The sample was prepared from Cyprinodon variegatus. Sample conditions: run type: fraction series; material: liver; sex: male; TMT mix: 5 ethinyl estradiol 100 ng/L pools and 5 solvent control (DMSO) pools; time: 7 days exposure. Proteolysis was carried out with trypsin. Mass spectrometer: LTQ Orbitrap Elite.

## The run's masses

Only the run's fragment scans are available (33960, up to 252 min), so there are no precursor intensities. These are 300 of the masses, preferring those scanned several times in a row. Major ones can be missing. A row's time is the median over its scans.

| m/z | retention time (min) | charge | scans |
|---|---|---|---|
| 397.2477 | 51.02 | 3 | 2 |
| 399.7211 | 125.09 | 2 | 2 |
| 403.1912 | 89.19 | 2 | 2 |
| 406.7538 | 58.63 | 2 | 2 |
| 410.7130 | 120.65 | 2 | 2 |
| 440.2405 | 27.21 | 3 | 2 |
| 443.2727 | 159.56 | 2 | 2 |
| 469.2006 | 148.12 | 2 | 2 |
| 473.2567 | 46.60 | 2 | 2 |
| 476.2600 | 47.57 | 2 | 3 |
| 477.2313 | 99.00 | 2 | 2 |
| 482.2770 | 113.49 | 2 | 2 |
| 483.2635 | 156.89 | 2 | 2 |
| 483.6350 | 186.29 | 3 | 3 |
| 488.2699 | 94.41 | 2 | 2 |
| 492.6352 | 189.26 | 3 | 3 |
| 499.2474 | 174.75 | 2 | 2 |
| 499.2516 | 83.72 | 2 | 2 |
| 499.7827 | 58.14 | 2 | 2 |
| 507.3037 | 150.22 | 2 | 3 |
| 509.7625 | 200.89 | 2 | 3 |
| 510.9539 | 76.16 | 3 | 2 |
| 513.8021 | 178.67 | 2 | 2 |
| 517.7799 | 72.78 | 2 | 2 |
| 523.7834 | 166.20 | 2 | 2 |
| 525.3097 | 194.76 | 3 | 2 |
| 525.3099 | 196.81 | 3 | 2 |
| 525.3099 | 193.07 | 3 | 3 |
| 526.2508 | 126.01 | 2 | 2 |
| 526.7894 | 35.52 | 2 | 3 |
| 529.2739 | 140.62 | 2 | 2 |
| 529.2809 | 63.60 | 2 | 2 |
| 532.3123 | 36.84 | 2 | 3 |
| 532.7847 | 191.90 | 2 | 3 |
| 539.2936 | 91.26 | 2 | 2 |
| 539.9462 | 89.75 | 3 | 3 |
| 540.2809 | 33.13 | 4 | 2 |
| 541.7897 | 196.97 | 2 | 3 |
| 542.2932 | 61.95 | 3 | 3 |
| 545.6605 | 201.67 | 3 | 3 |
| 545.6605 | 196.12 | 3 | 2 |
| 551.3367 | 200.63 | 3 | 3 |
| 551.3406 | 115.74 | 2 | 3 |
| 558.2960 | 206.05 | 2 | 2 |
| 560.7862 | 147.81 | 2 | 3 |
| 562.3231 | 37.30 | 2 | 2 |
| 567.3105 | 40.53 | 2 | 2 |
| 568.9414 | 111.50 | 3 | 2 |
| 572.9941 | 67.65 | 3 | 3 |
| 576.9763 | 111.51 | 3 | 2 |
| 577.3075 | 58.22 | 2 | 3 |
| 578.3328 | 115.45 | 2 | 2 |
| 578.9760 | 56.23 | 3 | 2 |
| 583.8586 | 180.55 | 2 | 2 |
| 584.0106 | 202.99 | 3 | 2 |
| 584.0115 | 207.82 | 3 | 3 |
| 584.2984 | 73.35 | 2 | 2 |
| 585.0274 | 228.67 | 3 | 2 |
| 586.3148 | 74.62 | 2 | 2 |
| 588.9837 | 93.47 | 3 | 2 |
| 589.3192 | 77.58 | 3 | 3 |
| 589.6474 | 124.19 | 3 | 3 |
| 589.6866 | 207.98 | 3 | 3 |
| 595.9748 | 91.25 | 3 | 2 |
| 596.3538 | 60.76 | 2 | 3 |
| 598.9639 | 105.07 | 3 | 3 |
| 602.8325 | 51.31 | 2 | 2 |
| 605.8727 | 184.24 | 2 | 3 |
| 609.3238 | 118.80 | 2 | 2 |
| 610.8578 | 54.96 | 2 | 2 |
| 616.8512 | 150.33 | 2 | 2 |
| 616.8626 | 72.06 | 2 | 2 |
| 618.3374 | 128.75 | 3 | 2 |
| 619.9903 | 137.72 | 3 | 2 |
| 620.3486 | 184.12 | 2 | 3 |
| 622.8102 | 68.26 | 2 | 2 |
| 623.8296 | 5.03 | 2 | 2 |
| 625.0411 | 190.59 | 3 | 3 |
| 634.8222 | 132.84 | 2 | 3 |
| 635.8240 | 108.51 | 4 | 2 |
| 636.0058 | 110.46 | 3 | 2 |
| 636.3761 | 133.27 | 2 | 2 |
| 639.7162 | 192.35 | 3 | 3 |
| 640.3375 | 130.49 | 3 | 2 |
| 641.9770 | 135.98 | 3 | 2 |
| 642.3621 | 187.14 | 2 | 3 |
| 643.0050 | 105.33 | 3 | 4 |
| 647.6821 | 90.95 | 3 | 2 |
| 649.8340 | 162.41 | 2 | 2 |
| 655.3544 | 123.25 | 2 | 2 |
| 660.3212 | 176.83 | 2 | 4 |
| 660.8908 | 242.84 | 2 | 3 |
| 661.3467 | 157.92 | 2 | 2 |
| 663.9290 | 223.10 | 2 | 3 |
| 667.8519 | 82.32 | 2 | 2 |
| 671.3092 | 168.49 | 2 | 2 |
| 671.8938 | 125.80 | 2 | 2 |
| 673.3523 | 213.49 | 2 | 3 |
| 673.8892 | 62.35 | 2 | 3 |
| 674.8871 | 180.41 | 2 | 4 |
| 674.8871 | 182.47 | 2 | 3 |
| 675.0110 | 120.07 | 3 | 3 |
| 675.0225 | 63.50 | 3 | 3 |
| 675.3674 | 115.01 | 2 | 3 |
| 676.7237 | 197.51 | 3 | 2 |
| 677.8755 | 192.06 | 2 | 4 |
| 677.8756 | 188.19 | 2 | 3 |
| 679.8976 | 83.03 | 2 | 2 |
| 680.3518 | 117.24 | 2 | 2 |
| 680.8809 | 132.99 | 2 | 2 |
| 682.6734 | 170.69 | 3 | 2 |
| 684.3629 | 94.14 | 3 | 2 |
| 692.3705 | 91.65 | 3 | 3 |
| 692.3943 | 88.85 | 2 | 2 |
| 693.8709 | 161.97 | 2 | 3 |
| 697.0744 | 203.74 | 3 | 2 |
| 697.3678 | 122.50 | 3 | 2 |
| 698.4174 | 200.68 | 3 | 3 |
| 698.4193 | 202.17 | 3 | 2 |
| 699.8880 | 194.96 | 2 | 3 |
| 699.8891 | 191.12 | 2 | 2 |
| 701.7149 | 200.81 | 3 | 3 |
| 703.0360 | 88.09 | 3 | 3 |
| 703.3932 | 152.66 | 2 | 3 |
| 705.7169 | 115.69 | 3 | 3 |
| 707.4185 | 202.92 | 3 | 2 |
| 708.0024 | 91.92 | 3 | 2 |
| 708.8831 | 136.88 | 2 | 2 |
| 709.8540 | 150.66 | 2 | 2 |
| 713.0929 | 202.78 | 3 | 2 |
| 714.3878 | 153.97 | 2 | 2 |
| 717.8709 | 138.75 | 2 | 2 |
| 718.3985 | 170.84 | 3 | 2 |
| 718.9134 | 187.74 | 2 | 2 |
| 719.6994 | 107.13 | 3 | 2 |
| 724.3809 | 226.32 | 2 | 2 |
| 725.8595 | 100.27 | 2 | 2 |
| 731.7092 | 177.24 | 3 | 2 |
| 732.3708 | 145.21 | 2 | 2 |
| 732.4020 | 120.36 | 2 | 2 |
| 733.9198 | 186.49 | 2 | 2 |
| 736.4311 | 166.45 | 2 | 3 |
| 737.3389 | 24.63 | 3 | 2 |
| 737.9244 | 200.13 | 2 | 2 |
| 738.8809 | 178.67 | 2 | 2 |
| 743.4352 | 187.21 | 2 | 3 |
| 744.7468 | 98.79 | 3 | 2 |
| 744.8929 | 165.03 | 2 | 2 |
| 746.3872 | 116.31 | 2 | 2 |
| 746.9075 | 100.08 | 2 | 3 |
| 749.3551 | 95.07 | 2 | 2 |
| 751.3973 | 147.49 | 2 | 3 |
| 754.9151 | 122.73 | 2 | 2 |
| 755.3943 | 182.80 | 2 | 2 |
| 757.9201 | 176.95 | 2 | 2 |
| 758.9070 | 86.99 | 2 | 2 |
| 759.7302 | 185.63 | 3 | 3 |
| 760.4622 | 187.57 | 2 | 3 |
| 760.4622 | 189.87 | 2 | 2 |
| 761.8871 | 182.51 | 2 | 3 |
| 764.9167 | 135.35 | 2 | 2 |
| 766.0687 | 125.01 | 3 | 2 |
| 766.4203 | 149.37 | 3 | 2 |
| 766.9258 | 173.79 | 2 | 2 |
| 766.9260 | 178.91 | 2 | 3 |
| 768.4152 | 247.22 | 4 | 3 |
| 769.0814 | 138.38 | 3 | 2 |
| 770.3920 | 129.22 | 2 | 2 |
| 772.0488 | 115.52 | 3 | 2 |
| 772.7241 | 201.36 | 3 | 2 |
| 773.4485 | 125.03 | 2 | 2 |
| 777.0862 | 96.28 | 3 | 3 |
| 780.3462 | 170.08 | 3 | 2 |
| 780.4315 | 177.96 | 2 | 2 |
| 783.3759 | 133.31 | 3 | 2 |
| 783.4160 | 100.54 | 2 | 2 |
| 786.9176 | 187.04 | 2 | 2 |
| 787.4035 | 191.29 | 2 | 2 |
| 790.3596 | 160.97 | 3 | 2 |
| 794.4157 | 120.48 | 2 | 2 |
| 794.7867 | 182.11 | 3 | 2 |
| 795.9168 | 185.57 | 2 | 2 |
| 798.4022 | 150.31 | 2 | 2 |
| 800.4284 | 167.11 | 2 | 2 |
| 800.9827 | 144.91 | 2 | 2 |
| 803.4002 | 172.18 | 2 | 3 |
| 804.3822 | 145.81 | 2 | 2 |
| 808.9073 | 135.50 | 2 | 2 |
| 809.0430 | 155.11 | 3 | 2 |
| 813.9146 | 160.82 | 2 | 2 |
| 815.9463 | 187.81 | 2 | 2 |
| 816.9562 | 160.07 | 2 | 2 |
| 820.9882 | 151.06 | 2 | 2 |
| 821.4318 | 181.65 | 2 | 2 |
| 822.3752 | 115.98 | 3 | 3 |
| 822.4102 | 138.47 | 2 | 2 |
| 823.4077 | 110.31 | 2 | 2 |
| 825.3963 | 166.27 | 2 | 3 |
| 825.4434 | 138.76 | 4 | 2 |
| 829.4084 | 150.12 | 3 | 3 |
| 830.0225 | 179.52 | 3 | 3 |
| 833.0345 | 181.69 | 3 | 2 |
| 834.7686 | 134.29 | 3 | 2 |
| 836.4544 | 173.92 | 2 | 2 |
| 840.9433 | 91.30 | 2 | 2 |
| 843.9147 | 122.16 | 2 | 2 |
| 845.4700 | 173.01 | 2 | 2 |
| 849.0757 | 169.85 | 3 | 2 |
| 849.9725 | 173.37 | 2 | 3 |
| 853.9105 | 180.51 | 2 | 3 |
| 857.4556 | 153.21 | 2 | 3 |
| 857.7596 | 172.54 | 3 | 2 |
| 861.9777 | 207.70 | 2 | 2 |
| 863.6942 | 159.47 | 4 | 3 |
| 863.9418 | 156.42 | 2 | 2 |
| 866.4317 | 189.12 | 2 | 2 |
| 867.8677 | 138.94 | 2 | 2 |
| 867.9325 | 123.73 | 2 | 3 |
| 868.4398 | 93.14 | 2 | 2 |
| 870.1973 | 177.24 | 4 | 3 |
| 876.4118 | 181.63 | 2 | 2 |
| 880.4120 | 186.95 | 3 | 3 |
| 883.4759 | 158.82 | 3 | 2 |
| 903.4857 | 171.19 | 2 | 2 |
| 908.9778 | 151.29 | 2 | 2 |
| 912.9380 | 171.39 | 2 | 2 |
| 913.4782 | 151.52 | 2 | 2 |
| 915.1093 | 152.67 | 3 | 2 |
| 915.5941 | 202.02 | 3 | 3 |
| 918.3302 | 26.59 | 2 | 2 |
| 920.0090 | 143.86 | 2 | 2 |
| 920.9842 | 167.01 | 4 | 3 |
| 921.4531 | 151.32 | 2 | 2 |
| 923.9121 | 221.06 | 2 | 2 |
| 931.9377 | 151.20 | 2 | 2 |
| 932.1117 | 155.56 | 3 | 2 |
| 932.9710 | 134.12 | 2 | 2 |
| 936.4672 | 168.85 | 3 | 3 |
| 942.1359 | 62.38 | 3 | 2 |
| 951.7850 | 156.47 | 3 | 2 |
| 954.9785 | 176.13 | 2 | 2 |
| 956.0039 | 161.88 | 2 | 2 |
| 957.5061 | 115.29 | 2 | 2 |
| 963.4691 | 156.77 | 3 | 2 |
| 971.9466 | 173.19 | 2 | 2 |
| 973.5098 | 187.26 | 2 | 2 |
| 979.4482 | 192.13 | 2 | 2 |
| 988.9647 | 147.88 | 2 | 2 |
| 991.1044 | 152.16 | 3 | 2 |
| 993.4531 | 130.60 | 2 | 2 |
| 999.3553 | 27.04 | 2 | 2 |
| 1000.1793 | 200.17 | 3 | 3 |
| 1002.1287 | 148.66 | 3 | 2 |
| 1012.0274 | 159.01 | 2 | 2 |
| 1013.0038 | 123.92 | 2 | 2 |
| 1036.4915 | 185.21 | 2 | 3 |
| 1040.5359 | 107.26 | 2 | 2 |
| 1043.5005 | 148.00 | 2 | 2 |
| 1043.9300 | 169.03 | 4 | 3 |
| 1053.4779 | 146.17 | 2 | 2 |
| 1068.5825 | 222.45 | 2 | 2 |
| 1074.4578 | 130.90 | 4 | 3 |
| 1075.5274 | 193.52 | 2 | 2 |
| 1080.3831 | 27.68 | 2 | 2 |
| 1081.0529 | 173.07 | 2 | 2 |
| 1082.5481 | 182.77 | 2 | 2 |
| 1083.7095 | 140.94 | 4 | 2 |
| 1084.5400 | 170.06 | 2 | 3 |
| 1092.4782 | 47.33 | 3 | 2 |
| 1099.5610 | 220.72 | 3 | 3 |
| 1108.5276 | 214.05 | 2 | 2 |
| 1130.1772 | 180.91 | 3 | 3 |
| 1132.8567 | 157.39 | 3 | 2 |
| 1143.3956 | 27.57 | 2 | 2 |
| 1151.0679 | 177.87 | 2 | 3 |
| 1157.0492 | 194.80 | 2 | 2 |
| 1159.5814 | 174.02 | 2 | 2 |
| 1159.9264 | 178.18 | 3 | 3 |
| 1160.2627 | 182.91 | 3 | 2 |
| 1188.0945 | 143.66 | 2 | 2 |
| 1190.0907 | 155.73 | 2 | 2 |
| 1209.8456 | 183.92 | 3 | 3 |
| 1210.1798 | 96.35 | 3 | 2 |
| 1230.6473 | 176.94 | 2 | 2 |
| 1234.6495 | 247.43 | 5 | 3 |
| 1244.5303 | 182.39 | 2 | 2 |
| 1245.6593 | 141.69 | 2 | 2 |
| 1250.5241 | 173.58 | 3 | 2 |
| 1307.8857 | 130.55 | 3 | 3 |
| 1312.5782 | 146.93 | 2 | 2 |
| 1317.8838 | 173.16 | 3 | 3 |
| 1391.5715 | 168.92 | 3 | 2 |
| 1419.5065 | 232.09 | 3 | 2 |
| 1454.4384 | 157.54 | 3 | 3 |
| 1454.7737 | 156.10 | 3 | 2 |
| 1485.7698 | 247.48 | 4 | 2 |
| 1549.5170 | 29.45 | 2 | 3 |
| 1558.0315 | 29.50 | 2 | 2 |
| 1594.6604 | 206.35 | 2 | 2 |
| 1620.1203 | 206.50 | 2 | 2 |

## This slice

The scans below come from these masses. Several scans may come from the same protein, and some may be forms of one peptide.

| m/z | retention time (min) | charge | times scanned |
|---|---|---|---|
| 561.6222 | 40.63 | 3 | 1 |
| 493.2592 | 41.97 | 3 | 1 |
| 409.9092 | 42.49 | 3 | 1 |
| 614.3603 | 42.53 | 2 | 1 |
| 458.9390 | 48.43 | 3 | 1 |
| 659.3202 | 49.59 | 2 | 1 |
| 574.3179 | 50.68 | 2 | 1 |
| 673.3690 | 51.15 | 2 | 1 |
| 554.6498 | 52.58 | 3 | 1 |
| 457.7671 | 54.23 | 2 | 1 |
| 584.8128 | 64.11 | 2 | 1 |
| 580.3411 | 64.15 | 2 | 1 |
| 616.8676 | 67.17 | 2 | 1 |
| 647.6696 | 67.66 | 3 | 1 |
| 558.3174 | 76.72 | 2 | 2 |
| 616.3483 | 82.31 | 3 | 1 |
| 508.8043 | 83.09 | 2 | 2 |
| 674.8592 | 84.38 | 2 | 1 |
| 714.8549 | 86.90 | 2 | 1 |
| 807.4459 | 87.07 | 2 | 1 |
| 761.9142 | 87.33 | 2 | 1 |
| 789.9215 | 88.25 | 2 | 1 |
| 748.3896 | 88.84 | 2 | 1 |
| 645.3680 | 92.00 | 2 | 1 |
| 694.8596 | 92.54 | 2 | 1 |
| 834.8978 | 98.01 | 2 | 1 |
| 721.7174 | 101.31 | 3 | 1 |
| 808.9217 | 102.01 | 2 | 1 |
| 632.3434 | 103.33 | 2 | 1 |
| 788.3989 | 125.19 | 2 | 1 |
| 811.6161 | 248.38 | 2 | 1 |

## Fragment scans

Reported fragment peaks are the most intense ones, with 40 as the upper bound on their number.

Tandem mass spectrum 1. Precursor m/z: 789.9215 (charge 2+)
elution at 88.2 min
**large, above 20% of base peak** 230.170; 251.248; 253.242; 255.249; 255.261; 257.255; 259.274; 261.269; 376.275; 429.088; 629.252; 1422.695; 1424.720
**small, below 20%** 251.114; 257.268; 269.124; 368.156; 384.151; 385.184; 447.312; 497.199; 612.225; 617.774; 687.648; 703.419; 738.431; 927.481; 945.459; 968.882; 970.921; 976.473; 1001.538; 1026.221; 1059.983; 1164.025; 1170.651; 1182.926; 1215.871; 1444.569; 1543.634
Annotated peaks: 376.275 -> y1 +K[TMT6plex], 447.312 -> y2 +A, 738.431 -> y4 +YQ, 385.184 -> b3 +[Acetyl]-GER, 629.252 -> b5 +ED, 368.156 -> b3-NH3, 497.199 -> b4-NH3, 612.225 -> b5-NH3, 230.170 -> whole tag
Putative IDs:
1) [Acetyl]-GEREDLVYQAK[TMT6plex] (firm, 99%)
From: 14-3-3 protein epsilon (A0A3Q2CZL3)

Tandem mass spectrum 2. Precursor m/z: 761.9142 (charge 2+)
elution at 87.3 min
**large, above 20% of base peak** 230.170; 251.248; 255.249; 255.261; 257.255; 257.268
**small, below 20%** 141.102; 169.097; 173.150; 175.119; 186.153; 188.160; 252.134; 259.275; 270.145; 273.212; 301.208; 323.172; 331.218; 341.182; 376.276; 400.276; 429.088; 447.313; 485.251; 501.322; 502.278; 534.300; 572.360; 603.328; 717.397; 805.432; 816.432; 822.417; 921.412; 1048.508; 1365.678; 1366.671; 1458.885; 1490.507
Annotated peaks: 376.276 -> y1 +K[TMT6plex], 447.313 -> y2 +A, 822.417 -> y5 +DME, 301.208 -> b1 +[TMT6plex]-A, 400.276 -> b2 +V, 501.322 -> b3 +T, 572.360 -> b4 +A, 816.432 -> b6 +ED, 273.212 -> a1, 230.170 -> whole tag
Putative IDs:
1) [TMT6plex]-AVTAEDMEAK[TMT6plex] (good, 90%)
From: Calpain 5a (A0A3Q2CNS0)

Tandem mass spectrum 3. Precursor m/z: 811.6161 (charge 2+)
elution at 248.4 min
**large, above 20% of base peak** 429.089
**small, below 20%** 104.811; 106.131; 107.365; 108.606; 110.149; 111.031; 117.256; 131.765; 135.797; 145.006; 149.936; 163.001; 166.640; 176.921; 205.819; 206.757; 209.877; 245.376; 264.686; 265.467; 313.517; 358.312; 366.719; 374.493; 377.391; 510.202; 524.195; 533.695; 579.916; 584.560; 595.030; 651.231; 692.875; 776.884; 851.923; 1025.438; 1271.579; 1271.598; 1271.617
Annotated peaks: no assignments
Putative IDs: unknown

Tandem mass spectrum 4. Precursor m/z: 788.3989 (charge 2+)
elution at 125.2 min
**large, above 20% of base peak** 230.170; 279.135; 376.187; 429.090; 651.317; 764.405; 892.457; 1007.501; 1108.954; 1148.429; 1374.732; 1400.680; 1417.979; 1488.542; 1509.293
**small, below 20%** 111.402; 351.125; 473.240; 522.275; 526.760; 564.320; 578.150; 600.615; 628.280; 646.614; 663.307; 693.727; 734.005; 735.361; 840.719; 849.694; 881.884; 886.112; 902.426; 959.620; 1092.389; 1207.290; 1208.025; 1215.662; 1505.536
Annotated peaks: 279.135 -> y2 +PY, 376.187 -> y3 +P, 473.240 -> y4 +P, 522.275 -> b2 +[TMT6plex]-YE, 651.317 -> b3 +E, 764.405 -> b4 +L, 892.457 -> b5 +Q, 230.170 -> whole tag
Putative IDs:
1) [TMT6plex]-YEELQNPPPPY (firm, 99%)
From: Tetraspanin (A0A3Q2EET1)

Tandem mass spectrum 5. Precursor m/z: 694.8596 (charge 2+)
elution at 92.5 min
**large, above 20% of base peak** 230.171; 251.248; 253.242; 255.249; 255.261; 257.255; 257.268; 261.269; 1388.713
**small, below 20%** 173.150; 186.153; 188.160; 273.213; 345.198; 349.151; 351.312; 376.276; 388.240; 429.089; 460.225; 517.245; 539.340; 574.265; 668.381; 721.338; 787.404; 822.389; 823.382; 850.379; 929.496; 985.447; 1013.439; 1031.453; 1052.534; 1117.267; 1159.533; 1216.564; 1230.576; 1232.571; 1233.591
Annotated peaks: 376.276 -> y1 +K[TMT6plex], 539.340 -> y2 +Y, 668.381 -> y3 +E, 929.496 -> y6 +GGF, 345.198 -> b1 +[TMT6plex]-D, 460.225 -> b2 +D, 517.245 -> b3 +G, 574.265 -> b4 +G, 721.338 -> b5 +F, 850.379 -> b6 +E, 1013.439 -> b7 +Y, 822.389 -> a6, 985.447 -> a7, 1388.713 -> precursor, 230.171 -> whole tag
Putative IDs:
1) [TMT6plex]-DDGGFEYK[TMT6plex] (good, 90%)
From: Coatomer subunit gamma (A0A3Q2E3N3)

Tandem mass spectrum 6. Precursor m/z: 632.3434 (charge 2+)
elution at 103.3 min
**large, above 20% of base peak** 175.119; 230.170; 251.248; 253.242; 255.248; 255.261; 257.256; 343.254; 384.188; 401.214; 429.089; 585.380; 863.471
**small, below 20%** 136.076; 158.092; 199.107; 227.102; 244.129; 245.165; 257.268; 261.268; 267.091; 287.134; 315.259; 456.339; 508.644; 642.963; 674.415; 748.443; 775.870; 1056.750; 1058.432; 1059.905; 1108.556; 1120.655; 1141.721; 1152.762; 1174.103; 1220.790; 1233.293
Annotated peaks: 175.119 -> y1 +R, 401.214 -> y3 +PE, 343.254 -> b1 +[TMT6plex]-L, 456.339 -> b2 +I, 585.380 -> b3 +E, 748.443 -> b4 +Y, 863.471 -> b5 +D, 158.092 -> y1-NH3, 287.134 -> y2-NH3, 384.188 -> y3-NH3, 315.259 -> a1, 199.107 -> internal-PE-CO, 227.102 -> internal-PE, 136.076 -> imm. Y, 230.170 -> whole tag
Putative IDs:
1) [TMT6plex]-LIEYDPER (firm, 98%)
From: H/ACA ribonucleoprotein complex subunit DKC1 (A0A3Q2CS30)

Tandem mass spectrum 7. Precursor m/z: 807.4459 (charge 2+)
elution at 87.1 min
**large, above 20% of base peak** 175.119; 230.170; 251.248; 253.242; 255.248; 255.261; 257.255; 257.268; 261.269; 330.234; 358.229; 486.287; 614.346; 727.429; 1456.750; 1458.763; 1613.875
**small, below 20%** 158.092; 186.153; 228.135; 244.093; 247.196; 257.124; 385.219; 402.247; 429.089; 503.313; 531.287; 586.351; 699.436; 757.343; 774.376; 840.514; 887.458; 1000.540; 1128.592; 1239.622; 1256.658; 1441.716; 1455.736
Annotated peaks: 175.119 -> y1 +R, 402.247 -> y3 +NL, 531.287 -> y4 +E, 774.376 -> y6 +NE, 887.458 -> y7 +L, 1000.540 -> y8 +I, 1128.592 -> y9 +Q, 1256.658 -> y10 +Q, 358.229 -> b1 +[TMT6plex]-Q, 486.287 -> b2 +Q, 614.346 -> b3 +Q, 727.429 -> b4 +I, 840.514 -> b5 +L, 158.092 -> y1-NH3, 385.219 -> y3-NH3, 757.343 -> y6-NH3, 1239.622 -> y10-NH3, 330.234 -> a1, 586.351 -> a3, 699.436 -> a4, 1613.875 -> precursor, 230.170 -> whole tag
Putative IDs:
1) [TMT6plex]-QQQILNEENLR (firm, 99%)
From: ATPase family AAA domain containing 3A (A0A3Q2EJQ0)

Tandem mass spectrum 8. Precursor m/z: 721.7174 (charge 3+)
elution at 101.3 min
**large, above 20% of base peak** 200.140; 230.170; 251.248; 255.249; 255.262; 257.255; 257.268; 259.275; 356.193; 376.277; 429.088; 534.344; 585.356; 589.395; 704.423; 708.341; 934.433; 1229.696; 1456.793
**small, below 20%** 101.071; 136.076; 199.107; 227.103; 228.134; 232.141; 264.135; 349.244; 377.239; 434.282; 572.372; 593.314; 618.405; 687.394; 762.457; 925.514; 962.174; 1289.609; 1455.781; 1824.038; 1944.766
Annotated peaks: 376.277 -> y1 +K[TMT6plex], 589.395 -> y3 +GR, 704.423 -> y4 +N[Deamidated], 1229.696 -> y9, 1455.781 -> y11 +PE, 377.239 -> b1 +[TMT6plex]-F, 593.314 -> b3 +TD, 708.341 -> b4 +D, 934.433 -> b6 +PE, 572.372 -> y3-NH3, 687.394 -> y4-NH3, 349.244 -> a1, 230.170 -> whole tag
Putative IDs:
1) [TMT6plex]-FTDDPEPTVEVN[Deamidated]GRK[TMT6plex] (firm, 99%)
From: Glutathione reductase (A0A3Q2DLQ3)

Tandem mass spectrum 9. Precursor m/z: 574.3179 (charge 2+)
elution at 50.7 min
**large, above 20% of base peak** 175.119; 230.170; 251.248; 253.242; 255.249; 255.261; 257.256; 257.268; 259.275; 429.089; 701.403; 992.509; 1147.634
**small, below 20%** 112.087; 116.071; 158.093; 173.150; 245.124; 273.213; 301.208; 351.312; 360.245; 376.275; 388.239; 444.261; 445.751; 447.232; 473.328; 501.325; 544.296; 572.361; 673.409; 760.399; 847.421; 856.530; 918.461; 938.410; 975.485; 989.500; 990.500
Annotated peaks: 175.119 -> y1 +R, 447.232 -> y4 +QGS, 760.399 -> y7 +LAE, 847.421 -> y8 +S, 301.208 -> b1 +[TMT6plex]-A, 388.239 -> b2 +S, 501.325 -> b3 +L, 572.361 -> b4 +A, 701.403 -> b5 +E, 158.093 -> y1-NH3, 245.124 -> y2-NH3, 273.213 -> a1, 360.245 -> a2, 473.328 -> a3, 673.409 -> a5, 1147.634 -> precursor, 112.087 -> imm. R-NH3, 230.170 -> whole tag
Putative IDs:
1) [TMT6plex]-ASLAEQGSR (firm, 99%)
From: Atlastin GTPase 2 (A0A3Q2EGF1)

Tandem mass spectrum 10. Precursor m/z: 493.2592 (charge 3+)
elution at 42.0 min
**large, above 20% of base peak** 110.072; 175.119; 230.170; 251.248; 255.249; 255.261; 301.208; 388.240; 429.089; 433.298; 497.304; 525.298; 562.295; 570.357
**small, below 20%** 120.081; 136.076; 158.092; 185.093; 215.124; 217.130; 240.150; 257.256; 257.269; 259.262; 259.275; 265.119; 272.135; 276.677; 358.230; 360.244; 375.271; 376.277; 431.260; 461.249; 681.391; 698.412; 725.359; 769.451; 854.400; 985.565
Annotated peaks: 175.119 -> y1 +R, 461.249 -> y4 +TAN, 562.295 -> y5 +T, 725.359 -> y6 +Y, 854.400 -> y7 +E, 301.208 -> b1 +[TMT6plex]-A, 388.240 -> b2 +S, 525.298 -> b3 +H, 158.092 -> y1-NH3, 272.135 -> y2-NH3, 360.244 -> a2, 497.304 -> a3, 265.119 -> internal-YT, 110.072 -> imm. H, 136.076 -> imm. Y, 230.170 -> whole tag
Putative IDs:
1) [TMT6plex]-ASHVEYTTANR (firm, 99%)
From: Elongation factor Tu (A0A3Q2GD18)

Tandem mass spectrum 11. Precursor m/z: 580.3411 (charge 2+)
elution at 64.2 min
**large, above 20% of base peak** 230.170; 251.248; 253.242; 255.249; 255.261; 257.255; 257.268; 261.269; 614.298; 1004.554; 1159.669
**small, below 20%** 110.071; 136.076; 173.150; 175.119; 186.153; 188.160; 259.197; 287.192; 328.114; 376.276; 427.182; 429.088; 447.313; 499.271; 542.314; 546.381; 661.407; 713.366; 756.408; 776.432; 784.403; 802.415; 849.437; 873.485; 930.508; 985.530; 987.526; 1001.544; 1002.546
Annotated peaks: 376.276 -> y1 +K[TMT6plex], 447.313 -> y2 +A, 546.381 -> y3 +V, 661.407 -> y4 +D, 776.432 -> y5 +D, 873.485 -> y6 +P, 287.192 -> b1 +[TMT6plex]-G, 499.271 -> b3 +PD, 614.298 -> b4 +D, 713.366 -> b5 +V, 784.403 -> b6 +A, 259.197 -> a1, 756.408 -> a6, 1159.669 -> precursor, 230.170 -> whole tag
Putative IDs:
1) [TMT6plex]-GPDDVAK[TMT6plex] (firm, 99%)
From: isoleucine--tRNA ligase (A0A3Q2DK28)

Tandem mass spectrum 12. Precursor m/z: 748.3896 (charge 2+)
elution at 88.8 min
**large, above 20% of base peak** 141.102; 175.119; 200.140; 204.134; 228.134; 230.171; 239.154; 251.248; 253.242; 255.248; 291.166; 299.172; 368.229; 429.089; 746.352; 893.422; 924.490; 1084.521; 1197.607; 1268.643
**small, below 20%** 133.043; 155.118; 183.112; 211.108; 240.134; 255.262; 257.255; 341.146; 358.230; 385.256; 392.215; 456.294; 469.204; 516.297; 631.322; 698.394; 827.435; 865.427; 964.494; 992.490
Annotated peaks: 175.119 -> y1 +R, 385.256 -> y3 +PI, 456.294 -> y4 +A, 698.394 -> y6 +NQ, 827.435 -> y7 +E, 924.490 -> y8 +P, 1084.521 -> y9 +C[Carbamidomethyl], 1197.607 -> y10 +L, 1268.643 -> y11 +A, 228.134 -> b2 +NL, 299.172 -> b3 +A, 368.229 -> y3-NH3, 211.108 -> b2-NH3, 200.140 -> a2, 341.146 -> internal-PEN, 469.204 -> internal-PENQ, 133.043 -> imm. C(cam)
Putative IDs:
1) NLALC[Carbamidomethyl]PENQAPIR (firm, 99%)
From: Junction plakoglobin a (A0A3Q2EG32)

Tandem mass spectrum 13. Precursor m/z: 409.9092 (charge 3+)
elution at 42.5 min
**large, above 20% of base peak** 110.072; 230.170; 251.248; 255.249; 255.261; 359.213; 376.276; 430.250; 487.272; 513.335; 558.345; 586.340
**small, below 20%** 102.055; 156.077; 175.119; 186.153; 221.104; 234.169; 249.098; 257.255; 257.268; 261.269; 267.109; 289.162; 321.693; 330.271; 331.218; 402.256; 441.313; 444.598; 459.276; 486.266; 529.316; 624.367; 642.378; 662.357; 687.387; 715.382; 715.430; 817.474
Annotated peaks: 376.276 -> y1 +K[TMT6plex], 513.335 -> y2 +H, 642.378 -> y3 +E, 321.693 -> y3²⁺, 359.213 -> b1 +[TMT6plex]-E, 430.250 -> b2 +A, 487.272 -> b3 +G, 586.340 -> b4 +V, 715.382 -> b5 +E, 624.367 -> y3-H2O, 331.218 -> a1, 402.256 -> a2, 459.276 -> a3, 558.345 -> a4, 687.387 -> a5, 249.098 -> internal-EH-H2O, 267.109 -> internal-EH, 102.055 -> imm. E, 110.072 -> imm. H, 230.170 -> whole tag
Putative IDs:
1) [TMT6plex]-EAGVEHK[TMT6plex] (firm, 99%)
From: Catechol-O-methyltransferase domain containing 1 (A0A3Q2DIW1)

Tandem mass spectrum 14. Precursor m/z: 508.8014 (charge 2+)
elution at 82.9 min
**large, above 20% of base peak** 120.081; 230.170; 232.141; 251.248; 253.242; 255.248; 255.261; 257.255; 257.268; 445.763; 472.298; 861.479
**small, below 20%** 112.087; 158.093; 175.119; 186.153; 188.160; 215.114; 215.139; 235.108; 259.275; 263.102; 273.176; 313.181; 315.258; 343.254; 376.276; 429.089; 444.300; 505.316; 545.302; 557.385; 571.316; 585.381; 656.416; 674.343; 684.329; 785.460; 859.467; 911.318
Annotated peaks: 175.119 -> y1 +R, 232.141 -> y2 +G, 545.302 -> y5 +LAE, 674.343 -> y6 +E, 343.254 -> b1 +[TMT6plex]-I, 472.298 -> b2 +E, 585.381 -> b3 +L, 656.416 -> b4 +A, 785.460 -> b5 +E, 158.093 -> y1-NH3, 215.114 -> y2-NH3, 315.258 -> a1, 444.300 -> a2, 557.385 -> a3, 112.087 -> imm. R-NH3, 230.170 -> whole tag
Putative IDs:
1) [TMT6plex]-IELAEGR (good, 85%)
From: Calpain 5a (A0A3Q2CNS0)

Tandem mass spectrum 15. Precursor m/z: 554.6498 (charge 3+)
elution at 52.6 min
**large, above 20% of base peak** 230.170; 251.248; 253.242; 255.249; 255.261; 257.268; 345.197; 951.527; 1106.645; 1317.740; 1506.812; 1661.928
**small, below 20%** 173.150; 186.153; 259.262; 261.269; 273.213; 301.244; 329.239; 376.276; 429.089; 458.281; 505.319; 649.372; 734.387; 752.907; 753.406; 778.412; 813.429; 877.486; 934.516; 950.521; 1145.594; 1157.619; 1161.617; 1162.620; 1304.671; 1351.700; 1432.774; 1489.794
Annotated peaks: 376.276 -> y1 +K[TMT6plex], 505.319 -> y2 +E, 734.387 -> y4 +ND, 1317.740 -> y7 +PEK[TMT6plex], 345.197 -> b1 +[TMT6plex]-D, 1157.619 -> b6, 1661.928 -> precursor, 230.170 -> whole tag
Putative IDs:
1) [TMT6plex]-DPEK[TMT6plex]NDEK[TMT6plex] (good, 90%)
From: Glutathione reductase (A0A3Q2DLQ3)

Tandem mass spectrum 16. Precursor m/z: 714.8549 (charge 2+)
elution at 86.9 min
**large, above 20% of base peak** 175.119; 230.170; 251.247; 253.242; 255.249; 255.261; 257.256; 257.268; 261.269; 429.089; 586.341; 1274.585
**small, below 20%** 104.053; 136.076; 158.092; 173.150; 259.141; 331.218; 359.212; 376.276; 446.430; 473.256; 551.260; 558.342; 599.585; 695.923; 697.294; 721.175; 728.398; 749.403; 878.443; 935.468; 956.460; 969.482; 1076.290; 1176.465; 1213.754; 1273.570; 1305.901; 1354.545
Annotated peaks: 175.119 -> y1 +R, 551.260 -> y5, 956.460 -> y8 +LYE, 359.212 -> b1 +[TMT6plex]-E, 473.256 -> b2 +N, 586.341 -> b3 +L, 749.403 -> b4 +Y, 878.443 -> b5 +E, 935.468 -> b6 +G, 158.092 -> y1-NH3, 259.141 -> y2-NH3, 331.218 -> a1, 558.342 -> a3, 104.053 -> imm. M, 136.076 -> imm. Y, 230.170 -> whole tag
Putative IDs:
1) [TMT6plex]-ENLYEGMSTR (firm, 99%)
From: Protein kinase C (A0A3Q2DBV7)

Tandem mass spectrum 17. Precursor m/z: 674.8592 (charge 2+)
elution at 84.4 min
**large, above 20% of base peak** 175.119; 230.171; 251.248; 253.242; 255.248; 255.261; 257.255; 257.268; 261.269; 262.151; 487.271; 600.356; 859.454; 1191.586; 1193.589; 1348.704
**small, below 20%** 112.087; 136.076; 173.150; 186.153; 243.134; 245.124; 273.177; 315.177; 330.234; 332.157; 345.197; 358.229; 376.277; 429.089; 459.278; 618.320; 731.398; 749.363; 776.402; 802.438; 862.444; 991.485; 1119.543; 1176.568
Annotated peaks: 175.119 -> y1 +R, 262.151 -> y2 +S, 618.320 -> y6, 749.363 -> y7 +M, 862.444 -> y8 +I, 991.485 -> y9 +E, 358.229 -> b1 +[TMT6plex]-Q, 487.271 -> b2 +E, 600.356 -> b3 +I, 731.398 -> b4 +M, 802.438 -> b5 +A, 859.454 -> b6 +G, 245.124 -> y2-NH3, 330.234 -> a1, 459.278 -> a2, 1348.704 -> precursor, 112.087 -> imm. R-NH3, 230.171 -> whole tag
Putative IDs:
1) [TMT6plex]-QEIMAGVESR (firm, 99%)
From: Alcohol dehydrogenase 1-like (A0A3Q2GMK4)

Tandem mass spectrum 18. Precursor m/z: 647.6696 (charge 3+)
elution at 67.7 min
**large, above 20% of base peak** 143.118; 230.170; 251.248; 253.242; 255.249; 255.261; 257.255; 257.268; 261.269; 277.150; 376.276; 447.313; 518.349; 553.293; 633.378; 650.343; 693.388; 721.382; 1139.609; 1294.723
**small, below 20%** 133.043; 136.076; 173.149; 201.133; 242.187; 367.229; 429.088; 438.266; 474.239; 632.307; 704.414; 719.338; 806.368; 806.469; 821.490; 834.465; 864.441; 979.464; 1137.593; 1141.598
Annotated peaks: 376.276 -> y1 +K[TMT6plex], 447.313 -> y2 +A, 518.349 -> y3 +A, 633.378 -> y4 +D, 704.414 -> y5 +A, 864.441 -> y6 +C[Carbamidomethyl], 979.464 -> y7 +D, 367.229 -> b1 +[TMT6plex]-H, 438.266 -> b2 +A, 553.293 -> b3 +D, 277.150 -> b3²⁺, 650.343 -> b4 +P, 721.382 -> b5 +A, 834.465 -> b6 +I, 693.388 -> a5, 806.469 -> a6, 133.043 -> imm. C(cam), 230.170 -> whole tag
Putative IDs:
1) [TMT6plex]-HADPAIQDC[Carbamidomethyl]ADAAK[TMT6plex] (firm, 99%)
From: ATPase family AAA domain containing 3A (A0A3Q2EJQ0)

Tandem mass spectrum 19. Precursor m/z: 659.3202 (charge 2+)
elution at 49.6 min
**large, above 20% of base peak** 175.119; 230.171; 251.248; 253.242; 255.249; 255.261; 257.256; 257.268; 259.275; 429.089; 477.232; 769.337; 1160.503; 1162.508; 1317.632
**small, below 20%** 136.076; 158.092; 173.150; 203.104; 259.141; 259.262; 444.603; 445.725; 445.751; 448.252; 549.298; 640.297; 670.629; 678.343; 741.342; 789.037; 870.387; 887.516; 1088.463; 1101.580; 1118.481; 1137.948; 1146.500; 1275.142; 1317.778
Annotated peaks: 175.119 -> y1 +R, 448.252 -> y4 +ATT, 549.298 -> y5 +T, 678.343 -> y6 +E, 477.232 -> b2 +[TMT6plex]-SC[Carbamidomethyl], 640.297 -> b3 +Y, 769.337 -> b4 +E, 870.387 -> b5 +T, 158.092 -> y1-NH3, 259.141 -> y2-NH3, 741.342 -> a4, 1317.632 -> precursor, 136.076 -> imm. Y, 230.171 -> whole tag
Putative IDs:
1) [TMT6plex]-SC[Carbamidomethyl]YETATTR (firm, 99%)
From: Peroxisomal carnitine O-octanoyltransferase (A0A3Q2C7X3)

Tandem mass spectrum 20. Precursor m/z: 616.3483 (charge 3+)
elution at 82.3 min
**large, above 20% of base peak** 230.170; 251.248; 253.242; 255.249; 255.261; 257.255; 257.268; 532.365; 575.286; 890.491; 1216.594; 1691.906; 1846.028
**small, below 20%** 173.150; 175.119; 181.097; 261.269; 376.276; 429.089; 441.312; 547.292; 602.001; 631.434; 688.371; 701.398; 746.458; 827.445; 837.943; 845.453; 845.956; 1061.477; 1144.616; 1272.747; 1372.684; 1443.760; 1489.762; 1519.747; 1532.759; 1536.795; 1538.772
Annotated peaks: 376.276 -> y1 +K[TMT6plex], 532.365 -> y3 +GV, 631.434 -> y4 +V, 746.458 -> y5 +D, 1272.747 -> y9, 701.398 -> y10²⁺ +E, 575.286 -> b3 +[TMT6plex]-TDE, 688.371 -> b4 +L, 1216.594 -> b8, 1372.684 -> b10 +VG, 827.445 -> b5-NH3, 547.292 -> a3, 230.170 -> whole tag
Putative IDs:
1) [TMT6plex]-TDELREQDVGVK[TMT6plex] (firm, 99%)
From: T-complex protein 1 subunit gamma (A0A3Q2DJW8)

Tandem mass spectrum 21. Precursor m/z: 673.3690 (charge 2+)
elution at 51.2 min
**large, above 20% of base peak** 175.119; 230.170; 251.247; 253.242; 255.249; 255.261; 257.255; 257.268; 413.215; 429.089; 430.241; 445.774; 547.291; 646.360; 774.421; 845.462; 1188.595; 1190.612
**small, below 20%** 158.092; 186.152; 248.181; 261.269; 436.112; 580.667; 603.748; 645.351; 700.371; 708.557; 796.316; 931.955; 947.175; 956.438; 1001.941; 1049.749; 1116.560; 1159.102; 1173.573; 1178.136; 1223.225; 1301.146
Annotated peaks: 175.119 -> y1 +R, 430.241 -> y4 +PGT, 700.371 -> y7 +QAA, 547.291 -> b3 +[TMT6plex]-STE, 646.360 -> b4 +V, 774.421 -> b5 +Q, 845.462 -> b6 +A, 158.092 -> y1-NH3, 413.215 -> y4-NH3, 230.170 -> whole tag
Putative IDs:
1) [TMT6plex]-STEVQAAPGTR (firm, 99%)
From: C-Jun-amino-terminal kinase-interacting protein 4 (A0A3Q2CA58)

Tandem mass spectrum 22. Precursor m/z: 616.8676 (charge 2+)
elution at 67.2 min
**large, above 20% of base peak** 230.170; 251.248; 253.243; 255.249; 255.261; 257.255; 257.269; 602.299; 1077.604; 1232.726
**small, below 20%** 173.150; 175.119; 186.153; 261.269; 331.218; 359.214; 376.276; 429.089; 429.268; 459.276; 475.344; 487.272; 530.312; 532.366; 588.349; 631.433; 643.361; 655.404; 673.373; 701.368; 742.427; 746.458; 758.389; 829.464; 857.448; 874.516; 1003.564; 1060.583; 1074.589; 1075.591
Compared with scan 20, this peptide measures about 614.30 Da lighter. Recurring here: scan 20's y1, y3, y4 and y5. Shifted by that mass: scan 20's b8 to 602.299 (b3 here), b10 to 758.389 (b5 here).
Annotated peaks: 376.276 -> y1 +K[TMT6plex], 475.344 -> y2 +V, 532.366 -> y3 +G, 631.433 -> y4 +V, 746.458 -> y5 +D, 874.516 -> y6 +Q, 359.214 -> b1 +[TMT6plex]-E, 487.272 -> b2 +Q, 602.299 -> b3 +D, 701.368 -> b4 +V, 758.389 -> b5 +G, 331.218 -> a1, 459.276 -> a2, 673.373 -> a4, 1232.726 -> precursor, 230.170 -> whole tag
Putative IDs:
1) [TMT6plex]-EQDVGVK[TMT6plex] (firm, 99%)
From: T-complex protein 1 subunit gamma (A0A3Q2DJW8)

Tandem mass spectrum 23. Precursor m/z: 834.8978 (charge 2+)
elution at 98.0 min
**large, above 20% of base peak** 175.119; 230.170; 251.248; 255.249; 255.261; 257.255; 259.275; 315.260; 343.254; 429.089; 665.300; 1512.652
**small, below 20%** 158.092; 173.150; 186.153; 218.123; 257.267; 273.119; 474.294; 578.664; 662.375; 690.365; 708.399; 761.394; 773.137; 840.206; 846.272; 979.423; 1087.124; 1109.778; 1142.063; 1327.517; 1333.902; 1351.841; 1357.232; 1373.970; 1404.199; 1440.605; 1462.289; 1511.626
Annotated peaks: 175.119 -> y1 +R, 665.300 -> y6, 979.423 -> y9 +AQD, 343.254 -> b1 +[TMT6plex]-L, 474.294 -> b2 +M, 690.365 -> b4 +SE, 158.092 -> y1-NH3, 273.119 -> y2-NH3, 315.260 -> a1, 662.375 -> a4, 230.170 -> whole tag
Putative IDs:
1) [TMT6plex]-LMSEAQDGNGFDR (good, 95%)
From: Peroxisomal carnitine O-octanoyltransferase (A0A3Q2C7X3)

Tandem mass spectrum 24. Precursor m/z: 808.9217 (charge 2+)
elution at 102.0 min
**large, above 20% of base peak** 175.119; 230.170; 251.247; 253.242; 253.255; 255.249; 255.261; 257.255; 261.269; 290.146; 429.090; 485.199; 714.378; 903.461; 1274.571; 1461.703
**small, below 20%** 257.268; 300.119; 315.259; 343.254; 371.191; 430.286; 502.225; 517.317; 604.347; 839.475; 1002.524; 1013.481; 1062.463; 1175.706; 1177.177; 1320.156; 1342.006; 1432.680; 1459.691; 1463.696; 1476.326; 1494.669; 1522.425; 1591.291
Annotated peaks: 175.119 -> y1 +R, 290.146 -> y2 +D, 502.225 -> y4 +PD, 714.378 -> y6 +VL, 1013.481 -> y9 +PSD, 1274.571 -> y12 +SSS, 343.254 -> b1 +[TMT6plex]-L, 430.286 -> b2 +S, 517.317 -> b3 +S, 604.347 -> b4 +S, 903.461 -> b7 +PSD, 1002.524 -> b8 +V, 485.199 -> y4-NH3, 315.259 -> a1, 300.119 -> internal-PSD, 230.170 -> whole tag
Putative IDs:
1) [TMT6plex]-LSSSPSDVLPDDR (firm, 99%)
From: Peroxisomal biogenesis factor 11 beta (A0A3Q2DAR2)

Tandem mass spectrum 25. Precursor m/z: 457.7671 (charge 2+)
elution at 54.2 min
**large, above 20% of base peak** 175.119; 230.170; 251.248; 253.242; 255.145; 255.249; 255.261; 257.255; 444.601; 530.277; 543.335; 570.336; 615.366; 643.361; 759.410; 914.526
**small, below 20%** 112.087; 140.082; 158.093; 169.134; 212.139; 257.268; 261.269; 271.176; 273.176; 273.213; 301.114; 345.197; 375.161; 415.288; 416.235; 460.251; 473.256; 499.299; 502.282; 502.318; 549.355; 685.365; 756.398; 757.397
Annotated peaks: 175.119 -> y1 +R, 499.299 -> y5, 570.336 -> y6 +A, 345.197 -> b1 +[TMT6plex]-D, 416.235 -> b2 +A, 473.256 -> b3 +G, 530.277 -> b4 +G, 643.361 -> b5 +I, 158.093 -> y1-NH3, 255.145 -> y2-NH3, 502.282 -> a4, 615.366 -> a5, 914.526 -> precursor, 112.087 -> imm. R-NH3, 230.170 -> whole tag
Putative IDs:
1) [TMT6plex]-DAGGIPR (firm, 99%)
From: Junction plakoglobin a (A0A3Q2EG32)

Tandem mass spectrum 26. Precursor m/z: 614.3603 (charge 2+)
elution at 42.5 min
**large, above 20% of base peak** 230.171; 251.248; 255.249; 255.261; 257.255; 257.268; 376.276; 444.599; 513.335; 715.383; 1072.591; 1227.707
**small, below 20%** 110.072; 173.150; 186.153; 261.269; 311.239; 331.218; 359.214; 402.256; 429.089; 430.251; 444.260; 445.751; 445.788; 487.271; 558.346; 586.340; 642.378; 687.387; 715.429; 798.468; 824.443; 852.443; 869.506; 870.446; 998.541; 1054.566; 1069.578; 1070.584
The same neutral mass as scan 13, at another charge and at about the same time. Shared peaks include scan 13's b1, b2, b3, b4, b5, y1, y2 and y3.
Annotated peaks: 376.276 -> y1 +K[TMT6plex], 513.335 -> y2 +H, 642.378 -> y3 +E, 798.468 -> y5 +GV, 869.506 -> y6 +A, 359.214 -> b1 +[TMT6plex]-E, 430.251 -> b2 +A, 487.271 -> b3 +G, 586.340 -> b4 +V, 715.383 -> b5 +E, 852.443 -> b6 +H, 331.218 -> a1, 402.256 -> a2, 558.346 -> a4, 687.387 -> a5, 824.443 -> a6, 1227.707 -> precursor, 110.072 -> imm. H, 230.171 -> whole tag
Putative IDs:
1) [TMT6plex]-EAGVEHK[TMT6plex] (firm, 99%)
From: Catechol-O-methyltransferase domain containing 1 (A0A3Q2DIW1)

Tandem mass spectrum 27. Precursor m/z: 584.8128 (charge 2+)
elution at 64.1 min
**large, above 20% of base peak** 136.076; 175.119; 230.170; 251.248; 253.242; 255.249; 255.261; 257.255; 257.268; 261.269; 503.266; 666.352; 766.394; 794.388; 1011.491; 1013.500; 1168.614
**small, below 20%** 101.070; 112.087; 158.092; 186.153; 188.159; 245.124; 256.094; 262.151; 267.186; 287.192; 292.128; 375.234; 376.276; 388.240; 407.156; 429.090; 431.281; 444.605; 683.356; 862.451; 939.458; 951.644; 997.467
Annotated peaks: 175.119 -> y1 +R, 262.151 -> y2 +S, 375.234 -> y3 +L, 666.352 -> y5 +YQ, 287.192 -> b1 +[TMT6plex]-G, 388.240 -> b2 +T, 503.266 -> b3 +D, 794.388 -> b5 +YQ, 158.092 -> y1-NH3, 245.124 -> y2-NH3, 766.394 -> a5, 1168.614 -> precursor, 407.156 -> internal-DYQ, 101.070 -> imm. Q, 112.087 -> imm. R-NH3, 136.076 -> imm. Y, 230.170 -> whole tag
Putative IDs:
1) [TMT6plex]-GTDYQLSR (firm, 99%)
From: Tyrosine--tRNA ligase (A0A3Q2FZ91)

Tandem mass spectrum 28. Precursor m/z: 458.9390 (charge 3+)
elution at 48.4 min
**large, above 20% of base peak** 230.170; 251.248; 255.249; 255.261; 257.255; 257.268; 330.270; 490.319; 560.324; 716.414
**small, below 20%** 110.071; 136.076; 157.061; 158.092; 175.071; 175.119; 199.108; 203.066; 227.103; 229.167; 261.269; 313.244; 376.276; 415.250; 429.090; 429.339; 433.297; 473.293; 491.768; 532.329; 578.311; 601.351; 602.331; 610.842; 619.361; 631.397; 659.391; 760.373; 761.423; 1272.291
Annotated peaks: 376.276 -> y1 +K[TMT6plex], 490.319 -> y2 +N, 619.361 -> y3 +E, 716.414 -> y4 +P, 203.066 -> b2 +SD, 560.324 -> b3 +K[TMT6plex], 659.391 -> b4 +V, 473.293 -> y2-NH3, 601.351 -> y3-H2O, 602.331 -> y3-NH3, 175.071 -> a2, 532.329 -> a3, 631.397 -> a4, 230.170 -> whole tag
Putative IDs:
1) SDK[TMT6plex]VPENK[TMT6plex] (firm, 99%)
From: Coatomer subunit gamma (A0A3Q2E3N3)

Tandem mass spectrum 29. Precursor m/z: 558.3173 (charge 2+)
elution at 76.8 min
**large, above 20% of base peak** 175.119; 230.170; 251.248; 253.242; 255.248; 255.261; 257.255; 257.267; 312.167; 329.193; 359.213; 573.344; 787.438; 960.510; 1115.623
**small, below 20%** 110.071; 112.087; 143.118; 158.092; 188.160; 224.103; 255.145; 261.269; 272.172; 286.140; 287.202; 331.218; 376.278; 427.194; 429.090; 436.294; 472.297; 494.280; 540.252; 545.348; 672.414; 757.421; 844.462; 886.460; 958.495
Annotated peaks: 175.119 -> y1 +R, 272.172 -> y2 +P, 329.193 -> y3 +G, 757.421 -> y7, 359.213 -> b1 +[TMT6plex]-E, 472.297 -> b2 +L, 573.344 -> b3 +T, 672.414 -> b4 +V, 787.438 -> b5 +D, 844.462 -> b6 +G, 158.092 -> y1-NH3, 255.145 -> y2-NH3, 312.167 -> y3-NH3, 427.194 -> y4-NH3, 331.218 -> a1, 545.348 -> a3, 1115.623 -> precursor, 112.087 -> imm. R-NH3, 230.170 -> whole tag
Putative IDs:
1) [TMT6plex]-ELTVDGPR (firm, 99%)
From: Calpain 5a (A0A3Q2CNS0)

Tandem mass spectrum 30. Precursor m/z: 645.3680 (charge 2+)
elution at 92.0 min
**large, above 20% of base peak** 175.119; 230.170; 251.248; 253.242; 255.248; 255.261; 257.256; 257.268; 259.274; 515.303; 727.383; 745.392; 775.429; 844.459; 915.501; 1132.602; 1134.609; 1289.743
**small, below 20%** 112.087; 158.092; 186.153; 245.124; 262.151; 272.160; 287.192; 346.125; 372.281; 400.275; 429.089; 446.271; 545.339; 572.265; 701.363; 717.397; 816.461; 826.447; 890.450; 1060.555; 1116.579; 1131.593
Annotated peaks: 175.119 -> y1 +R, 262.151 -> y2 +S, 446.271 -> y4 +AI, 545.339 -> y5 +V, 775.429 -> y7 +ET, 890.450 -> y8 +D, 287.192 -> b1 +[TMT6plex]-G, 400.275 -> b2 +L, 515.303 -> b3 +D, 745.392 -> b5 +ET, 844.459 -> b6 +V, 915.501 -> b7 +A, 158.092 -> y1-NH3, 245.124 -> y2-NH3, 727.383 -> b5-H2O, 826.447 -> b6-H2O, 372.281 -> a2, 717.397 -> a5, 816.461 -> a6, 272.160 -> internal-TVA, 346.125 -> internal-DET, 112.087 -> imm. R-NH3, 230.170 -> whole tag
Putative IDs:
1) [TMT6plex]-GLDETVAISR (firm, 99%)
From: 2-oxoglutarate dehydrogenase complex component E1 (A0A3Q2CMN0)

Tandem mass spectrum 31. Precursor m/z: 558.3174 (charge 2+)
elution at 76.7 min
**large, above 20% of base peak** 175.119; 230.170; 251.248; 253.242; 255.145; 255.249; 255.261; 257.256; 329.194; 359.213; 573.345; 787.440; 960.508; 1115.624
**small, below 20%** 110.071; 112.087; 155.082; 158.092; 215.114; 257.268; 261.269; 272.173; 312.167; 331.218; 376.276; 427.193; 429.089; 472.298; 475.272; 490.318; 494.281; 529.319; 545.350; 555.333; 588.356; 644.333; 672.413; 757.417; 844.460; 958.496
The same precursor as scan 29 and at about the same time. Shared peaks include scan 29's b3, b4, b5, b6, y1, y2, y3 and y7.
Annotated peaks: 175.119 -> y1 +R, 272.173 -> y2 +P, 329.194 -> y3 +G, 644.333 -> y6 +TVD, 757.417 -> y7 +L, 359.213 -> b1 +[TMT6plex]-E, 472.298 -> b2 +L, 573.345 -> b3 +T, 672.413 -> b4 +V, 787.440 -> b5 +D, 844.460 -> b6 +G, 158.092 -> y1-NH3, 255.145 -> y2-NH3, 312.167 -> y3-NH3, 427.193 -> y4-NH3, 555.333 -> b3-H2O, 331.218 -> a1, 545.350 -> a3, 1115.624 -> precursor, 155.082 -> internal-GP, 112.087 -> imm. R-NH3, 230.170 -> whole tag
Putative IDs:
1) [TMT6plex]-ELTVDGPR (firm, 99%)
From: Calpain 5a (A0A3Q2CNS0)

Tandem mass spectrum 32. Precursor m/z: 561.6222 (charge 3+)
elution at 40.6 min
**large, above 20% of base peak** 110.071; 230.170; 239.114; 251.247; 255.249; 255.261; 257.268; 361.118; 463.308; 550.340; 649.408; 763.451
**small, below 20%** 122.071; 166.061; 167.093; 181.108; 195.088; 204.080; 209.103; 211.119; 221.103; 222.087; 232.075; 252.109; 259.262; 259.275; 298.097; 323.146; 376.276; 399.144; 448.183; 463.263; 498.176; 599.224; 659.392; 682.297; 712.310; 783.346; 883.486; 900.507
Annotated peaks: 376.276 -> y1 +K[TMT6plex], 463.308 -> y2 +S, 550.340 -> y3 +S, 649.408 -> y4 +V, 763.451 -> y5 +N, 900.507 -> y6 +H, 239.114 -> b2 +TH, 399.144 -> b3 +C[Carbamidomethyl], 599.224 -> b5 +AE, 712.310 -> b6 +I, 783.346 -> b7 +A, 883.486 -> y6-NH3, 221.103 -> b2-H2O, 211.119 -> a2, 181.108 -> internal-AH-CO, 204.080 -> internal-C[Carbamidomethyl]A-CO, 209.103 -> internal-AH, 232.075 -> internal-C[Carbamidomethyl]A, 252.109 -> internal-HN, 298.097 -> internal-HC[Carbamidomethyl], 323.146 -> internal-AHN, 361.118 -> internal-C[Carbamidomethyl]AE, 498.176 -> internal-HC[Carbamidomethyl]AE, 110.071 -> imm. H, 230.170 -> whole tag
Putative IDs:
1) THC[Carbamidomethyl]AEIAHNVSSK[TMT6plex] (firm, 99%)
From: 60S ribosomal protein L32 (A0A3Q2CX18)

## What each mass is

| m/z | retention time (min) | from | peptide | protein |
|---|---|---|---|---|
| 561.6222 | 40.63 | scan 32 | THC[Carbamidomethyl]AEIAHNVSSK[TMT6plex] | 60S ribosomal protein L32 (A0A3Q2CX18) |
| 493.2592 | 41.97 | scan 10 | [TMT6plex]-ASHVEYTTANR | Elongation factor Tu (A0A3Q2GD18) |
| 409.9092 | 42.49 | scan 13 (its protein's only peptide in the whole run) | [TMT6plex]-EAGVEHK[TMT6plex] | Catechol-O-methyltransferase domain containing 1 (A0A3Q2DIW1) (rests on one peptide) |
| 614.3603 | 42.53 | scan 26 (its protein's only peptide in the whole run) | [TMT6plex]-EAGVEHK[TMT6plex] | Catechol-O-methyltransferase domain containing 1 (A0A3Q2DIW1) (rests on one peptide) |
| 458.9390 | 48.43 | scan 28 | SDK[TMT6plex]VPENK[TMT6plex] | Coatomer subunit gamma (A0A3Q2E3N3) |
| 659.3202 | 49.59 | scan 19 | [TMT6plex]-SC[Carbamidomethyl]YETATTR | Peroxisomal carnitine O-octanoyltransferase (A0A3Q2C7X3) |
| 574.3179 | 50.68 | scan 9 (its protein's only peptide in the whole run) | [TMT6plex]-ASLAEQGSR | Atlastin GTPase 2 (A0A3Q2EGF1) (rests on one peptide) |
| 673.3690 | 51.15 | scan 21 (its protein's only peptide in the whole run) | [TMT6plex]-STEVQAAPGTR | C-Jun-amino-terminal kinase-interacting protein 4 (A0A3Q2CA58) (rests on one peptide) |
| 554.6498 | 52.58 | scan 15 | [TMT6plex]-DPEK[TMT6plex]NDEK[TMT6plex] | Glutathione reductase (A0A3Q2DLQ3) |
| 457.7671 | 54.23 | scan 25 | [TMT6plex]-DAGGIPR | Junction plakoglobin a (A0A3Q2EG32) |
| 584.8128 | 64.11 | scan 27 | [TMT6plex]-GTDYQLSR | Tyrosine--tRNA ligase (A0A3Q2FZ91) |
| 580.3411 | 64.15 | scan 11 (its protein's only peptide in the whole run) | [TMT6plex]-GPDDVAK[TMT6plex] | isoleucine--tRNA ligase (A0A3Q2DK28) (rests on one peptide) |
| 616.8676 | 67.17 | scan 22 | [TMT6plex]-EQDVGVK[TMT6plex] | T-complex protein 1 subunit gamma (A0A3Q2DJW8) |
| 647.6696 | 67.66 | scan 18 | [TMT6plex]-HADPAIQDC[Carbamidomethyl]ADAAK[TMT6plex] | ATPase family AAA domain containing 3A (A0A3Q2EJQ0) |
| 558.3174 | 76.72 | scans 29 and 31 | [TMT6plex]-ELTVDGPR | Calpain 5a (A0A3Q2CNS0) |
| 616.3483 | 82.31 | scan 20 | [TMT6plex]-TDELREQDVGVK[TMT6plex] | T-complex protein 1 subunit gamma (A0A3Q2DJW8) |
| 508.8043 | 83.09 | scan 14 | [TMT6plex]-IELAEGR | Calpain 5a (A0A3Q2CNS0) |
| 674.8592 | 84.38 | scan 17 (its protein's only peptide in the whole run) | [TMT6plex]-QEIMAGVESR | Alcohol dehydrogenase 1-like (A0A3Q2GMK4) (rests on one peptide) |
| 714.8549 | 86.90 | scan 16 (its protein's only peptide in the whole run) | [TMT6plex]-ENLYEGMSTR | Protein kinase C (A0A3Q2DBV7) (rests on one peptide) |
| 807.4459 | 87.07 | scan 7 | [TMT6plex]-QQQILNEENLR | ATPase family AAA domain containing 3A (A0A3Q2EJQ0) |
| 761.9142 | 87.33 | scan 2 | [TMT6plex]-AVTAEDMEAK[TMT6plex] | Calpain 5a (A0A3Q2CNS0) |
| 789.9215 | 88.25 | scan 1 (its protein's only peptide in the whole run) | [Acetyl]-GEREDLVYQAK[TMT6plex] | 14-3-3 protein epsilon (A0A3Q2CZL3) (rests on one peptide) |
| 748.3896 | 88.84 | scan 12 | NLALC[Carbamidomethyl]PENQAPIR | Junction plakoglobin a (A0A3Q2EG32) |
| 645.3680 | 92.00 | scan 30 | [TMT6plex]-GLDETVAISR | 2-oxoglutarate dehydrogenase complex component E1 (A0A3Q2CMN0) |
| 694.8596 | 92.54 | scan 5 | [TMT6plex]-DDGGFEYK[TMT6plex] | Coatomer subunit gamma (A0A3Q2E3N3) |
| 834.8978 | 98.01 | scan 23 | [TMT6plex]-LMSEAQDGNGFDR | Peroxisomal carnitine O-octanoyltransferase (A0A3Q2C7X3) |
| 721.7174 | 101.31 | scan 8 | [TMT6plex]-FTDDPEPTVEVN[Deamidated]GRK[TMT6plex] | Glutathione reductase (A0A3Q2DLQ3) |
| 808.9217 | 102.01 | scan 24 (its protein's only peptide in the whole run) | [TMT6plex]-LSSSPSDVLPDDR | Peroxisomal biogenesis factor 11 beta (A0A3Q2DAR2) (rests on one peptide) |
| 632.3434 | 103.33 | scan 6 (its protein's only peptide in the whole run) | [TMT6plex]-LIEYDPER | H/ACA ribonucleoprotein complex subunit DKC1 (A0A3Q2CS30) (rests on one peptide) |
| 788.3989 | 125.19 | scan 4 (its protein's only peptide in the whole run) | [TMT6plex]-YEELQNPPPPY | Tetraspanin (A0A3Q2EET1) (rests on one peptide) |
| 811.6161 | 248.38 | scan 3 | no label | - |

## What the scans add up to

- Scans 2, 14, 29 and 31: 3 peptides of Calpain 5a (A0A3Q2CNS0). These scans cover residues 231-240, 458-464 and 494-501 of its 637 residues.
- Scans 5 and 28: 2 peptides of Coatomer subunit gamma (A0A3Q2E3N3). These scans cover residues 286-293 and 665-672 of its 723 residues.
- Scans 7 and 18: 2 peptides of ATPase family AAA domain containing 3A (A0A3Q2EJQ0). These scans cover residues 142-152 and 621-634 of its 663 residues.
- Scans 8 and 15: 2 peptides of Glutathione reductase (A0A3Q2DLQ3). These scans cover residues 142-156 and 279-286 of its 489 residues.
- Scans 12 and 25: 2 peptides of Junction plakoglobin a (A0A3Q2EG32). These scans cover residues 496-515 of its 724 residues.
- Scans 19 and 23: 2 peptides of Peroxisomal carnitine O-octanoyltransferase (A0A3Q2C7X3). These scans cover residues 437-445 and 493-505 of its 612 residues.
- Scans 20 and 22: 2 peptides of T-complex protein 1 subunit gamma (A0A3Q2DJW8). These scans cover residues 334-345 of its 540 residues.